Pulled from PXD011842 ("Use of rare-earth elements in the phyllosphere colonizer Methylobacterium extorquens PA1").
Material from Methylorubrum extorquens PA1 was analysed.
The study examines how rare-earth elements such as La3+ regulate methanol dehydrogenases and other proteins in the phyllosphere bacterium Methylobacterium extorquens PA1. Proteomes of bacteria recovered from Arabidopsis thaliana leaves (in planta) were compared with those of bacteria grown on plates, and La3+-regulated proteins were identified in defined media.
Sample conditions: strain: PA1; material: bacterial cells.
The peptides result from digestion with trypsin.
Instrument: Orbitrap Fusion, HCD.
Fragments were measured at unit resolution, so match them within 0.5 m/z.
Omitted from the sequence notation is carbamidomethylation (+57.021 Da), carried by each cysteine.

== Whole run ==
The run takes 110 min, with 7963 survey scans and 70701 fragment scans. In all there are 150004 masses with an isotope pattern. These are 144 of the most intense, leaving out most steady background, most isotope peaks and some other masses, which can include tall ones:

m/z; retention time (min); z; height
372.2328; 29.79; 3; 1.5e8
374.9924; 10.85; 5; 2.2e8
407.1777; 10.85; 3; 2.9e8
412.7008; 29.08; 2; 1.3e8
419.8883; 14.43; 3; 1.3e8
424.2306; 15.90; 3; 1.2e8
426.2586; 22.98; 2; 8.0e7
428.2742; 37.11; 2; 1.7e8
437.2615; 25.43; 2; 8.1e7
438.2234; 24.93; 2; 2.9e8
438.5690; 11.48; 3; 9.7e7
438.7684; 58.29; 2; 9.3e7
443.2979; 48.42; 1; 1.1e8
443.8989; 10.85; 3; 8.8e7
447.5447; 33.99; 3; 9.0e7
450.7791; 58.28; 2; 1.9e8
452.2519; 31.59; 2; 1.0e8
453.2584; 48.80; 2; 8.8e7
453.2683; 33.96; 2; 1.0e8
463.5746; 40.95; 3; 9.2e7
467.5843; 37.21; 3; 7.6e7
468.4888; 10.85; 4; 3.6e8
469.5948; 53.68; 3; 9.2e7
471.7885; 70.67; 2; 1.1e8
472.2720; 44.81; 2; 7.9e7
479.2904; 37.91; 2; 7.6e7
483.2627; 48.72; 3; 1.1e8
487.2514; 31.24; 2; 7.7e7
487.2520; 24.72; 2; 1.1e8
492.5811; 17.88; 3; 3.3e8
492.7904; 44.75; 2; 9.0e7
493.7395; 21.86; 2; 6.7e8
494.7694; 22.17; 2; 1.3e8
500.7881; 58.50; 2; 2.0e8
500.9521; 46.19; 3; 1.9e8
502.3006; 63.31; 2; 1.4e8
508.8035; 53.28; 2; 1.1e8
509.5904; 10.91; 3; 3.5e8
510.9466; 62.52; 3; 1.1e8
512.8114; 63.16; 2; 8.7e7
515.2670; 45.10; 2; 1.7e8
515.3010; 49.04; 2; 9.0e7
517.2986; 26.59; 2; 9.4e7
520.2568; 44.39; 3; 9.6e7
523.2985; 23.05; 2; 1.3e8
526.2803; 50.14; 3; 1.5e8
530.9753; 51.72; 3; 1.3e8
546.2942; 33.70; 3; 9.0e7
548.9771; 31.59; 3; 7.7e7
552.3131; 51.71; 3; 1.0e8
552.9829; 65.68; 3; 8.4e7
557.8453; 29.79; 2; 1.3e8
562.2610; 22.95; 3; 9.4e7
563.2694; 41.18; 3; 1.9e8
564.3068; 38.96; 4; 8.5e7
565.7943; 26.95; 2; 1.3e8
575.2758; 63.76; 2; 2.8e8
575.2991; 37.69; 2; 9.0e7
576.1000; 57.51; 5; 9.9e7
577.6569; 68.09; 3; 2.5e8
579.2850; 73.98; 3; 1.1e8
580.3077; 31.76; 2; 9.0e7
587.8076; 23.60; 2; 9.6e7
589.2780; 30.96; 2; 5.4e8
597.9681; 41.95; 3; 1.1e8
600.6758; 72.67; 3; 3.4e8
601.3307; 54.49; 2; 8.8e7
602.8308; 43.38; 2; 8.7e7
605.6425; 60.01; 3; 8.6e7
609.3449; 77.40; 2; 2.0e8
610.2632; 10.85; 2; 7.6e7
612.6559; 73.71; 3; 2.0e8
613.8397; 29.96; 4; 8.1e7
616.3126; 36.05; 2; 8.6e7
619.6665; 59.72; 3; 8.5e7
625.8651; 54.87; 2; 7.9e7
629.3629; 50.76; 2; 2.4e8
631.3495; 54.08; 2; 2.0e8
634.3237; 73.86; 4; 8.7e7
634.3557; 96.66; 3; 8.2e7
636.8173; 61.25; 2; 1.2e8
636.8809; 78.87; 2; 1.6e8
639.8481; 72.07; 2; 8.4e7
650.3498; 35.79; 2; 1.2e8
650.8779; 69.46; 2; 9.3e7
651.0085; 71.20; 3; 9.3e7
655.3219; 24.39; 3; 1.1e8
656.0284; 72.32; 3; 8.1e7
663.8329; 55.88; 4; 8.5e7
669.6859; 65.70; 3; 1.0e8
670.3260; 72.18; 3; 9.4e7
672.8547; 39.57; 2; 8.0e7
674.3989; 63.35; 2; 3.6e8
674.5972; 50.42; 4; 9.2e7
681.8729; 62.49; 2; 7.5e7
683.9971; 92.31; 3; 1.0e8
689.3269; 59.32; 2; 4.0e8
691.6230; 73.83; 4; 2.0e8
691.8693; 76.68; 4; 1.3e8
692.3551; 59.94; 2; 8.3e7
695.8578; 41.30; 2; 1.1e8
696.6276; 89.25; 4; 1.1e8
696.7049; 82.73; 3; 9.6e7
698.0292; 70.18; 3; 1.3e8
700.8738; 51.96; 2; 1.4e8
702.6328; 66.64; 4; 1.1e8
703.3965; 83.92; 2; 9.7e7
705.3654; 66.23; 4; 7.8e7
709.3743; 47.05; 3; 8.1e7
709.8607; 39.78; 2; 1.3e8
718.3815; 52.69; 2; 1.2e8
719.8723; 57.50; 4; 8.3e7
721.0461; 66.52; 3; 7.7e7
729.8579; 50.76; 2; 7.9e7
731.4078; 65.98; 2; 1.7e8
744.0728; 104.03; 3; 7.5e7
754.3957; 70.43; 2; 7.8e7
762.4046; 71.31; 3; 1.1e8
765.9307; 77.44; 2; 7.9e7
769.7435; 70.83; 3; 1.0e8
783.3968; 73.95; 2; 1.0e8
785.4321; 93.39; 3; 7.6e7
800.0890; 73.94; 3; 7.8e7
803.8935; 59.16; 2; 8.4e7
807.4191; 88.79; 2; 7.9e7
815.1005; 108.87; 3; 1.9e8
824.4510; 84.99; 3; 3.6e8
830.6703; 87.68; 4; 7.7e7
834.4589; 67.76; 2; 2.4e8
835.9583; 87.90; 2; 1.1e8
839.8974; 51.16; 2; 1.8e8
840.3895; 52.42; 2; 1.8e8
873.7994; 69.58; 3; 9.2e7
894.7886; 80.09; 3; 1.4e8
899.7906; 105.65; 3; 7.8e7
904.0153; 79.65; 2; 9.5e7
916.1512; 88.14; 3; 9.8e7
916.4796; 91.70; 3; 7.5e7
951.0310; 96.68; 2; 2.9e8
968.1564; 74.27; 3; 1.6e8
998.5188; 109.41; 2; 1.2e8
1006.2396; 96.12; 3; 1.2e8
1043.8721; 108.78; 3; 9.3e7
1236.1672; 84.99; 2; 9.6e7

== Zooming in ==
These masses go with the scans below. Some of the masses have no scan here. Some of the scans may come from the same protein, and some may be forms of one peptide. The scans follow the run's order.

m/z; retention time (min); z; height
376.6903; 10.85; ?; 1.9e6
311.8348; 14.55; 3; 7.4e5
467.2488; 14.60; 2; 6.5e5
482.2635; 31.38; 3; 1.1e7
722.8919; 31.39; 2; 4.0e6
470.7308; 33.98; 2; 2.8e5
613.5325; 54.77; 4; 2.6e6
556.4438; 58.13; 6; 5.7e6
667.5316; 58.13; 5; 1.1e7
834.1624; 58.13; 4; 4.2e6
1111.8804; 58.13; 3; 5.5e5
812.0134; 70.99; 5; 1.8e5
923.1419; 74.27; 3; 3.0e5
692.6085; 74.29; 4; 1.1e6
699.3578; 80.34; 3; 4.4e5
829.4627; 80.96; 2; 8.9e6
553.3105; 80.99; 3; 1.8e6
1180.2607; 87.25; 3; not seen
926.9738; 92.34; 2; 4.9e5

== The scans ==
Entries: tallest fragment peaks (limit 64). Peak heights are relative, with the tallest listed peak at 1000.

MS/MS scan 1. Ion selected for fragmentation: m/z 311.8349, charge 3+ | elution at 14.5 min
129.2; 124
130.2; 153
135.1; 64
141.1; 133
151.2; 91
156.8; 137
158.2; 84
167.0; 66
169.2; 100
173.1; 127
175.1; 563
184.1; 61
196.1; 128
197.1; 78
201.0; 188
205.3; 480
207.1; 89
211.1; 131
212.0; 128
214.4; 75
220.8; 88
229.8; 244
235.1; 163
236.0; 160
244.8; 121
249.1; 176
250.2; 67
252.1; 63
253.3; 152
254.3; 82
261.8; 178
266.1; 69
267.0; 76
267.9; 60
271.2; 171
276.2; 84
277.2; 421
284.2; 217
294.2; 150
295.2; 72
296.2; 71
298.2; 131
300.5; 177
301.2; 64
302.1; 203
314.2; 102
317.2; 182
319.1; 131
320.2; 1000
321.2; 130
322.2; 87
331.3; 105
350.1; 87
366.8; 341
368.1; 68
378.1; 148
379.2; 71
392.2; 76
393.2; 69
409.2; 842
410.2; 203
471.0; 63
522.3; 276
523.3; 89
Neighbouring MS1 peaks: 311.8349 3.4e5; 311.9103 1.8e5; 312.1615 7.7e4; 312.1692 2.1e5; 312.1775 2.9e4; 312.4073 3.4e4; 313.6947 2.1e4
Peptide candidates:
* NPAELPHR, probability 0.99
Protein: Glyceraldehyde-3-phosphate dehydrogenase (gapA, A0A1P8QU99, Methylorubrum extorquens)
Assignments:
409.2	y3
175.1	y1
205.3	y3(2+)
522.3	y4
261.8	y4(2+)
523.3	y4 M+1
392.2	y3-NH3
266.1	b3-NH3
184.1	a2

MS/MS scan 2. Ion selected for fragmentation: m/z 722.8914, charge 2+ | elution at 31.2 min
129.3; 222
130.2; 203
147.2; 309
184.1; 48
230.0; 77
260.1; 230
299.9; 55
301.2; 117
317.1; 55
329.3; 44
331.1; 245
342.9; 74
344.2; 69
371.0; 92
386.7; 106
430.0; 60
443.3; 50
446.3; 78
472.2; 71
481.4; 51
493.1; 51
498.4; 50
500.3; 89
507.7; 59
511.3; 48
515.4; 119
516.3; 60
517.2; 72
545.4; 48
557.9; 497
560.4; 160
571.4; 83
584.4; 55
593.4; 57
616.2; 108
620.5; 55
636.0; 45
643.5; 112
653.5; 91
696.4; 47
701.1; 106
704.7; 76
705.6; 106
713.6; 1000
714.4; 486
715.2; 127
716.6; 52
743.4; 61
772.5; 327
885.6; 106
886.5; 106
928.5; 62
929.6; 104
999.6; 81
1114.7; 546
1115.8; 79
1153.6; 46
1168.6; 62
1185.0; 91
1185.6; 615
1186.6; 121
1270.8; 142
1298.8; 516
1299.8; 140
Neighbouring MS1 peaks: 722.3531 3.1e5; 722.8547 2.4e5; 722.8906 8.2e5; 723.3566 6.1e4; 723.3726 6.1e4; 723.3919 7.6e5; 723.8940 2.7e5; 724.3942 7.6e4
Peptide candidates:
* RATSVQEINDAIK, probability 0.99
Protein: Glyceraldehyde-3-phosphate dehydrogenase (gapA, A0A1P8QU99, Methylorubrum extorquens)
Assignments:
713.6	parent-H2O(2+)
1185.6	b11
1114.7	b10
1298.8	b12
557.9	b10(2+)
772.5	b7
147.2	y1
331.1	y3
260.1	y2
129.3	a1 or y1-H2O
560.4	y5
1270.8	y12-H2O or a12
1299.8	b12 M+1
1186.6	b11 M+1
515.4	b5
301.2	a3
643.5	b6
386.7	b7(2+)
885.6	b8
500.3	b9(2+)
999.6	b9
1115.8	b10 M+1
446.3	y4
1168.6	b11-NH3
593.4	b11(2+)
443.3	b8(2+)
498.4	b5-NH3
636.0	y12-H2O(2+)
329.3	b3

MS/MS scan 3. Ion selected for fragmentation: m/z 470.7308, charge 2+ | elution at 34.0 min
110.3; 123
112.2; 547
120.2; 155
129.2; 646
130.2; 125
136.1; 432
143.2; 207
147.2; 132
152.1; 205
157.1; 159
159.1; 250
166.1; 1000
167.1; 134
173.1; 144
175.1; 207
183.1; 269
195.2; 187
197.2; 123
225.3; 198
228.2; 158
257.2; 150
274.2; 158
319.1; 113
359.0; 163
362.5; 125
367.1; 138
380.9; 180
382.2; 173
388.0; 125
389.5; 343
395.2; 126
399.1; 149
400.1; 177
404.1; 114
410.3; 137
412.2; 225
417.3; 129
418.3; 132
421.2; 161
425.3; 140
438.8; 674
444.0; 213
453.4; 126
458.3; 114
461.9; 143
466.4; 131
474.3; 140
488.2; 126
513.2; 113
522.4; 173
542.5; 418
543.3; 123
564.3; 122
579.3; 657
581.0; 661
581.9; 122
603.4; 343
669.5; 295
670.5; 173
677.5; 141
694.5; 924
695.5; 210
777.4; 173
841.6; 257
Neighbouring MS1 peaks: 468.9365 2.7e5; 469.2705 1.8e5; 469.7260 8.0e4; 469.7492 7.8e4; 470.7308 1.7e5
Peptide candidates:
* VM[Oxidation]DGTFVR, probability 0.99
Protein: Glyceraldehyde-3-phosphate dehydrogenase (gapA, A0A1P8QU99, Methylorubrum extorquens)
Assignments:
694.5	y6
579.3	y5
841.6	y7
695.5	y6 M+1
175.1	y1
522.4	y4
421.2	y3
157.1	y1-H2O
274.2	y2
120.2	imm(F)
257.2	y2-NH3
461.9	parent-H2O(2+)

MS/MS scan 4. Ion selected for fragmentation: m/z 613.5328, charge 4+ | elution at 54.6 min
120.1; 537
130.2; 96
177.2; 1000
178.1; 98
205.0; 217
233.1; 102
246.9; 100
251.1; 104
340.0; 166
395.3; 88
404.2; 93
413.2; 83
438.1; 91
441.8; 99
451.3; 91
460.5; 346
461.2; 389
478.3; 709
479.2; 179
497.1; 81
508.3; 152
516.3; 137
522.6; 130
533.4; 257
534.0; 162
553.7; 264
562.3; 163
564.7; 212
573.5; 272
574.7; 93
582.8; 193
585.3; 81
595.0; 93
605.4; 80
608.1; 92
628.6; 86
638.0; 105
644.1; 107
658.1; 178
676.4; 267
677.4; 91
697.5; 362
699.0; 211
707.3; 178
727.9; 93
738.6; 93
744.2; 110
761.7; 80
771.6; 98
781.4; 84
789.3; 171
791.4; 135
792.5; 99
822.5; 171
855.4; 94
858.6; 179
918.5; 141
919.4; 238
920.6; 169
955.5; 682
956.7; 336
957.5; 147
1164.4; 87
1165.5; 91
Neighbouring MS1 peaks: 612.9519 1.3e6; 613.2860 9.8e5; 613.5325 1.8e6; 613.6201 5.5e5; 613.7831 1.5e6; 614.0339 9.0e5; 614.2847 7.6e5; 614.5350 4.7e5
Peptide candidates:
* GFMTTIHSYTNDQPSLDQMHK, probability 0.90
Protein: Glyceraldehyde-3-phosphate dehydrogenase (gapA, A0A1P8QU99, Methylorubrum extorquens)
Assignments:
177.2	a2
478.3	y8(2+)
955.5	y8
120.1	imm(F)
956.7	y8 M+1
205.0	b2
858.6	y7
658.1	y5
707.3	y12(2+)

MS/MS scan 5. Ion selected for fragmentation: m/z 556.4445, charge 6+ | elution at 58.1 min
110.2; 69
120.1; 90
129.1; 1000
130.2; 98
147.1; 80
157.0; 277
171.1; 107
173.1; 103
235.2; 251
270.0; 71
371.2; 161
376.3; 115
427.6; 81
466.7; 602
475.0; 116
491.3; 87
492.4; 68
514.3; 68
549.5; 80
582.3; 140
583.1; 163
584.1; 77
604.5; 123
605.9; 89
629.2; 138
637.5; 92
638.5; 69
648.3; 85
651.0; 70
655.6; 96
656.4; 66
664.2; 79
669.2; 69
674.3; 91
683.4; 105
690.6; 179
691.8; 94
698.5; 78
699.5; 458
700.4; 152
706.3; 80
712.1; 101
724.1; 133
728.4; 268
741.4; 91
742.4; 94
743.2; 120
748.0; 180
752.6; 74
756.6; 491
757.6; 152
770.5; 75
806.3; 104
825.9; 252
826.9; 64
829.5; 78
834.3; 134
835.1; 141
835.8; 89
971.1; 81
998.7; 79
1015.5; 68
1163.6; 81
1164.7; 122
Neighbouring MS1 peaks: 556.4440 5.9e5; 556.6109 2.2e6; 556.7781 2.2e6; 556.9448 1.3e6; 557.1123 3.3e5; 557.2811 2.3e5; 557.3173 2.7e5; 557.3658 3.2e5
Peptide candidates:
* GVLGVTDRPNVSIDFNHDPHSSTFHLDQTK, probability 0.90
Protein: Glyceraldehyde-3-phosphate dehydrogenase (gapA, A0A1P8QU99, Methylorubrum extorquens)
Assignments:
129.1	a2 or y1-H2O
699.5	y12(2+)
157.0	b2
604.5	y5
376.3	y3
741.4	y6
120.1	imm(F)
491.3	y4
1163.6	y10
147.1	y1
270.0	b3
651.0	y11(2+)
110.2	imm(H)

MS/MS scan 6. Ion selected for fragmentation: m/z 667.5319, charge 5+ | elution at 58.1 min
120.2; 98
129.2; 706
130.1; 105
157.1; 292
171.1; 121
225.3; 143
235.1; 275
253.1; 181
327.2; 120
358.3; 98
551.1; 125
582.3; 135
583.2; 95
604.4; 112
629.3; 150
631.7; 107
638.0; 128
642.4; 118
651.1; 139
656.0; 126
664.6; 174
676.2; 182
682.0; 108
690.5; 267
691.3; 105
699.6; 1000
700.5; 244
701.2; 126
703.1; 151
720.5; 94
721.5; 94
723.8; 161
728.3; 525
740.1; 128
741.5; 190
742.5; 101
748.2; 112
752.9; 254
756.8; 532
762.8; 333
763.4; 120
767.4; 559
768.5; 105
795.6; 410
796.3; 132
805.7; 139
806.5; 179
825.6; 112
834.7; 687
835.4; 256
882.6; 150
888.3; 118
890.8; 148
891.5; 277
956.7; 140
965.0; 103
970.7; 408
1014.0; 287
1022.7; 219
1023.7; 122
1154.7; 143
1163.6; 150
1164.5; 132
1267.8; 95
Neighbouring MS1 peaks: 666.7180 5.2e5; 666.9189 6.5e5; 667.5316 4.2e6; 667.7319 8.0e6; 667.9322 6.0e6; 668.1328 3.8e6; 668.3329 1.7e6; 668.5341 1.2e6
Same neutral mass as scan 5, in a different charge state and at about the same time. Shared peaks include that scan's b2, y5, y6, y10, y11(2+) and y12(2+).
Peptide candidates:
* GVLGVTDRPNVSIDFNHDPHSSTFHLDQTK, probability 0.99
Protein: Glyceraldehyde-3-phosphate dehydrogenase (gapA, A0A1P8QU99, Methylorubrum extorquens)
Assignments:
699.6	y12(2+)
129.2	a2 or y1-H2O
756.8	y13(2+)
157.1	b2
741.5	y6
676.2	y17(3+)
882.6	y15(2+)
1163.6	y10
651.1	y11(2+)
582.3	y10(2+)
1164.5	y10 M+1
638.0	y16(3+)
327.2	b4
642.4	b7
888.3	y7
604.4	y5
825.6	y14(2+)
742.5	y6 M+1
358.3	y3-H2O
120.2	imm(F)

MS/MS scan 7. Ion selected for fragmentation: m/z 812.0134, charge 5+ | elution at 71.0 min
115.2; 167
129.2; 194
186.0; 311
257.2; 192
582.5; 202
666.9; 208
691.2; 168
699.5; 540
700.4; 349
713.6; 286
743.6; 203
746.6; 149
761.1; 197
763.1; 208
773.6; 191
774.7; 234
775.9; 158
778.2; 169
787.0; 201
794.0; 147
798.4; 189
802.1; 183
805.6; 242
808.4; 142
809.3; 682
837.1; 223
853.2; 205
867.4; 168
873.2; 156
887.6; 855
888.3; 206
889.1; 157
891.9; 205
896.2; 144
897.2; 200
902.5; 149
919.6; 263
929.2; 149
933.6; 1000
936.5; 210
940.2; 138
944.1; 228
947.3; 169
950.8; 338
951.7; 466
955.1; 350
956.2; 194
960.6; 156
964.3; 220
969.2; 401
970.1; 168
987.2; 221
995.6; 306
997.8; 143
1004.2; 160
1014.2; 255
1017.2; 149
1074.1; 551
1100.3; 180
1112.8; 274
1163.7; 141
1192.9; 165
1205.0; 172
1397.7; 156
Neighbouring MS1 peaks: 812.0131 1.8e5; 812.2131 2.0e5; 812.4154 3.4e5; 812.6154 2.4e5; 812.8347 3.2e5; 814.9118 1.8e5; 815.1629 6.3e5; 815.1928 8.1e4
Peptide candidates:
* [Carbamyl]-AAAAGPLKGVLGVTDRPNVSIDFNHDPHSSTFHLDQTK, probability 0.30
Protein: Glyceraldehyde-3-phosphate dehydrogenase (gapA, A0A1P8QU99, Methylorubrum extorquens), if the peptide is right
Assignments:
887.6	b26(3+)
809.3	b17(2+)
699.5	y12(2+)
950.8	b20-H2O(2+)
186.0	b2
888.3	y7
582.5	y10(2+)
761.1	b16(2+)
129.2	b3(2+) or y1-H2O
257.2	b3
115.2	b1
1397.7	y12
1163.7	y10

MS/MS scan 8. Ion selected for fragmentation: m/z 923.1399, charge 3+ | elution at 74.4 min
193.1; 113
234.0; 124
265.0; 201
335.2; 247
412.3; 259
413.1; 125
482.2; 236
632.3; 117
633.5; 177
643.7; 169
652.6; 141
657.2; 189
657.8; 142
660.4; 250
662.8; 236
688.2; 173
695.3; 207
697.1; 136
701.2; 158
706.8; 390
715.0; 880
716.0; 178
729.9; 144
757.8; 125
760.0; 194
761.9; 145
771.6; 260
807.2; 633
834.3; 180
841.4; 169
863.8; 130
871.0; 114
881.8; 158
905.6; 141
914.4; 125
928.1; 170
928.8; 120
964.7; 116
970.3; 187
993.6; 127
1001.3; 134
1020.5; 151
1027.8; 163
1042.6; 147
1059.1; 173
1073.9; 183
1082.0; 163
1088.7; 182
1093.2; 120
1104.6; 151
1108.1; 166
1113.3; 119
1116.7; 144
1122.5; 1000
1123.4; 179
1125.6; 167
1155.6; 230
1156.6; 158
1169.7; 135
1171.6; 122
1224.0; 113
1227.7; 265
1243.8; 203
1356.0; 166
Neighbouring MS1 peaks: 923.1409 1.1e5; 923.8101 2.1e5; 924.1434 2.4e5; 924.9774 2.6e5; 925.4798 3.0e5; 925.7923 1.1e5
Peptide candidates:
* NPAELPHRELGVDIALECTGIFTSK, probability 0.99
Protein: Glyceraldehyde-3-phosphate dehydrogenase (gapA, A0A1P8QU99, Methylorubrum extorquens)
Assignments:
1122.5	y20(2+)
715.0	b13(2+)
807.2	b15(2+)
771.6	b14(2+)
412.3	b4
335.2	y3
482.2	y4
1155.6	y10
1073.9	y19(2+)
928.1	b17(2+)
1156.6	y10 M+1
1042.6	y9
657.8	b12(2+)
863.8	b16(2+)
234.0	y2

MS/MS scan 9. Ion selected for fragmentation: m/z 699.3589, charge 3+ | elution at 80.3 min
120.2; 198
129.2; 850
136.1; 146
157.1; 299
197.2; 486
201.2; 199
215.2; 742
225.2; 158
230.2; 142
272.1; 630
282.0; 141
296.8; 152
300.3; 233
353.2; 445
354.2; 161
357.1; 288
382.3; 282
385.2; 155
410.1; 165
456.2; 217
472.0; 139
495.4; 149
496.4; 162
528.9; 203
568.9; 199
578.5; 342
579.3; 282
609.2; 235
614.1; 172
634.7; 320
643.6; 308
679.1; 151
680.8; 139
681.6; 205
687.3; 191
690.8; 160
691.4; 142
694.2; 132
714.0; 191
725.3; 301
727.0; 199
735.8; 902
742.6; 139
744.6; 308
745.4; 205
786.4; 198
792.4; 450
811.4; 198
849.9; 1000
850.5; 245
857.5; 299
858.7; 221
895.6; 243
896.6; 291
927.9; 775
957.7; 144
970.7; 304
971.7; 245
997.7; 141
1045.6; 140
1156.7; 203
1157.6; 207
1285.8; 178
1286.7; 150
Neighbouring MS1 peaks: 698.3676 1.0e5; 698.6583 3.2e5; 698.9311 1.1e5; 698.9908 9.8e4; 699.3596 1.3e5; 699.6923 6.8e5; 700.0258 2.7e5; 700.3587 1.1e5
Peptide candidates:
* ELGVDIALECTGIFTSKDK, probability 0.99
Protein: Glyceraldehyde-3-phosphate dehydrogenase (gapA, A0A1P8QU99, Methylorubrum extorquens)
Assignments:
849.9	y15(2+)
735.8	y13(2+)
129.2	y1-H2O
927.9	y17(2+)
215.2	a2
272.1	a3
792.4	y14(2+)
578.5	y5
643.6	y11(2+)
725.3	y6
895.6	y8
300.3	b3
1156.7	y10
811.4	b8
120.2	imm(F)
1285.8	y11
225.2	b2-H2O
1286.7	y11 M+1

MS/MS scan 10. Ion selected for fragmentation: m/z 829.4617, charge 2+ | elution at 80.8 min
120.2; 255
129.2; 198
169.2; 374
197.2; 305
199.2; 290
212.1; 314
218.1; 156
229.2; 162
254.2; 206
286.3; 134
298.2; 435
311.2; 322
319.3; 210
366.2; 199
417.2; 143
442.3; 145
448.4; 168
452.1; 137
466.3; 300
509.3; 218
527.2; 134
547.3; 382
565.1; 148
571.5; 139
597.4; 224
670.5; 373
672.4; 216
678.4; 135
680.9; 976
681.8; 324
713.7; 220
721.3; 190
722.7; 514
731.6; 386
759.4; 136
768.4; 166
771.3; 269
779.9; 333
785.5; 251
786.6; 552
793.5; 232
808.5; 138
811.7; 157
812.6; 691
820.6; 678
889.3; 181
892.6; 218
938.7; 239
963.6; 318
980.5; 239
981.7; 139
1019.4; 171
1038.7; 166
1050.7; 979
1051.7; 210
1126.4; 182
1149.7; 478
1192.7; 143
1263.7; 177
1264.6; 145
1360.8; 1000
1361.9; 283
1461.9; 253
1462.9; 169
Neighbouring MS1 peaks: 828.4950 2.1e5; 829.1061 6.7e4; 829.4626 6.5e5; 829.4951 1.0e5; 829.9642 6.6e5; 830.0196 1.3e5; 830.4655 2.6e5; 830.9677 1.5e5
Peptide candidates:
* VPTPNVSAVDLVFTAK, probability 0.99
Protein: Glyceraldehyde-3-phosphate dehydrogenase (gapA, A0A1P8QU99, Methylorubrum extorquens)
Assignments:
1360.8	y13
1050.7	y10
680.9	y13(2+)
820.6	parent-H2O(2+)
1149.7	y11
298.2	b3
731.6	y14(2+)
169.2	a2
779.9	y15(2+)
963.6	y9
197.2	b2
466.3	y4
1361.9	y13 M+1
120.2	imm(F)
1461.9	y14
980.5	b10
793.5	y7
509.3	b5
892.6	y8
319.3	y3
1051.7	y10 M+1
129.2	y1-H2O
1263.7	y12
1462.9	y14 M+1
448.4	y4-H2O
218.1	y2
1264.6	y12 M+1
1192.7	b12
981.7	b10 M+1
678.4	b7-NH3 or y6

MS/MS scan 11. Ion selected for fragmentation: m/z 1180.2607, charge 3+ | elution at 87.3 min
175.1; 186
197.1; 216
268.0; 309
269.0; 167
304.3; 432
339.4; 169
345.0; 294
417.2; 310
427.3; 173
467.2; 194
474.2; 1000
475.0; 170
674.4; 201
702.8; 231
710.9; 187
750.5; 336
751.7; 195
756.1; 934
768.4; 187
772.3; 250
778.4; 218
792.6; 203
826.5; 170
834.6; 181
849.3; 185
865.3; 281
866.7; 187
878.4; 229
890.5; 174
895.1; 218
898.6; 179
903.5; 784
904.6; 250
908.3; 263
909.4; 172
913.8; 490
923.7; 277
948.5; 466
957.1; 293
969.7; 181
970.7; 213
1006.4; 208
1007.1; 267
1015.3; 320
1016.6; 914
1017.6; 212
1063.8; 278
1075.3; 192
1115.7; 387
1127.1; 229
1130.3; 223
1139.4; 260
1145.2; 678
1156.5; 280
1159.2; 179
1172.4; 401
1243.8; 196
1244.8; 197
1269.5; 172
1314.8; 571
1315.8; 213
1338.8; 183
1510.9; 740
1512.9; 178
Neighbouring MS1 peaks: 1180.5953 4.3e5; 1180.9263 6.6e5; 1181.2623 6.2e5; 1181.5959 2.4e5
Peptide candidates:
* LTGEHLVVSNASCTTNCLAPVAQVLNDTVGIER, probability 0.90
Protein: Glyceraldehyde-3-phosphate dehydrogenase (gapA, A0A1P8QU99, Methylorubrum extorquens)
Assignments:
474.2	y4
756.1	y14(2+)
1016.6	y9
903.5	y8
1510.9	y14
1314.8	y12
304.3	y2
1115.7	y10
750.5	b7
1015.3	b19(2+)
417.2	y3
1063.8	b20(2+)
904.6	y8 M+1
197.1	b2-H2O
970.7	b18-H2O(2+)
1315.8	y12 M+1
1017.6	y9 M+1
674.4	y6
1243.8	y11
175.1	y1

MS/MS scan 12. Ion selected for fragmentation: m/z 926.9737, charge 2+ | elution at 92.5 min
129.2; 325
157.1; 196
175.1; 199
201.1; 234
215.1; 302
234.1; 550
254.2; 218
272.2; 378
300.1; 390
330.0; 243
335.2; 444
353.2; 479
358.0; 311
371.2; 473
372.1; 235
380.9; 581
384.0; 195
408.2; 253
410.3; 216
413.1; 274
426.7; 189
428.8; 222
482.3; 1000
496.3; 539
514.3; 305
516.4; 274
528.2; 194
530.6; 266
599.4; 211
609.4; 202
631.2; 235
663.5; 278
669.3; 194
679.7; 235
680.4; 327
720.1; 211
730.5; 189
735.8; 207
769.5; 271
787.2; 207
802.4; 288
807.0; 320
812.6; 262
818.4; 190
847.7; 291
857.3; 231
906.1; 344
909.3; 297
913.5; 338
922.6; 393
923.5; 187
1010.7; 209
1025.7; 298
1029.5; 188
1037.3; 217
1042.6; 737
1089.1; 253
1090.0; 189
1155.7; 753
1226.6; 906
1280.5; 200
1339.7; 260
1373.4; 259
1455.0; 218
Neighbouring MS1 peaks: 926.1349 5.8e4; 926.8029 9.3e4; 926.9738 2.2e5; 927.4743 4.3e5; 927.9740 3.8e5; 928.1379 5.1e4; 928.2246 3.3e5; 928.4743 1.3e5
Compared with scan 9, this peptide measures about 243.12 Da lighter. The peaks in common include that scan's b3. Moved by the same mass: that scan's y5 to 335.2 (y3 here), y6 to 482.3 (y4 here), y10 to 913.5 (y8 here), y11 to 1042.6 (y9 here).
Peptide candidates:
* ELGVDIALECTGIFTSK, probability 0.99
Protein: Glyceraldehyde-3-phosphate dehydrogenase (gapA, A0A1P8QU99, Methylorubrum extorquens)
Assignments:
482.3	y4
1226.6	y11
1155.7	y10
1042.6	y9
234.1	y2
496.3	b5-H2O
371.2	a4
335.2	y3
300.1	b3
272.2	a3
913.5	y8
680.4	b7-H2O
129.2	y1-H2O
514.3	b5
215.1	a2
1339.7	y12
1455.0	y13
599.4	a6
609.4	b6-H2O

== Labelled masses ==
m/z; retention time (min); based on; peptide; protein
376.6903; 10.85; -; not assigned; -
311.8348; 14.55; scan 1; NPAELPHR; gapA
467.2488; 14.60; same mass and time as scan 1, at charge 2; NPAELPHR; gapA
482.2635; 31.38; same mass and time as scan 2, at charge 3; RATSVQEINDAIK; gapA
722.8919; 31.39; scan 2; RATSVQEINDAIK; gapA
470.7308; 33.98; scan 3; VM[Oxidation]DGTFVR; gapA
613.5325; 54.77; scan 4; GFMTTIHSYTNDQPSLDQMHK; gapA
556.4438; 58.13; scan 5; GVLGVTDRPNVSIDFNHDPHSSTFHLDQTK; gapA
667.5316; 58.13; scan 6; GVLGVTDRPNVSIDFNHDPHSSTFHLDQTK; gapA
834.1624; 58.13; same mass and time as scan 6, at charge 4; GVLGVTDRPNVSIDFNHDPHSSTFHLDQTK; gapA
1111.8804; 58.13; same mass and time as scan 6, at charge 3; GVLGVTDRPNVSIDFNHDPHSSTFHLDQTK; gapA
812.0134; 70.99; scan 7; [Carbamyl]-AAAAGPLKGVLGVTDRPNVSIDFNHDPHSSTFHLDQTK (only a guess); gapA, if the peptide is right
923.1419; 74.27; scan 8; NPAELPHRELGVDIALECTGIFTSK; gapA
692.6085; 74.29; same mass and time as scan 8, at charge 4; NPAELPHRELGVDIALECTGIFTSK; gapA
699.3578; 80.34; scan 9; ELGVDIALECTGIFTSKDK; gapA
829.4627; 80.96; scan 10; VPTPNVSAVDLVFTAK; gapA
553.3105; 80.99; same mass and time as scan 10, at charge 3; VPTPNVSAVDLVFTAK; gapA
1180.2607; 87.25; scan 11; LTGEHLVVSNASCTTNCLAPVAQVLNDTVGIER; gapA
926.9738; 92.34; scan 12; ELGVDIALECTGIFTSK; gapA

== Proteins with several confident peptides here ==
- Scans 1, 2, 3, 4, 5, 6, 8, 9, 10, 11 and 12: 10 peptides of Glyceraldehyde-3-phosphate dehydrogenase (gapA, A0A1P8QU99, Methylorubrum extorquens). These scans cover residues 81-107, 141-194, 235-263 and 272-309 of its 335 residues. Scan 7 may belong here too.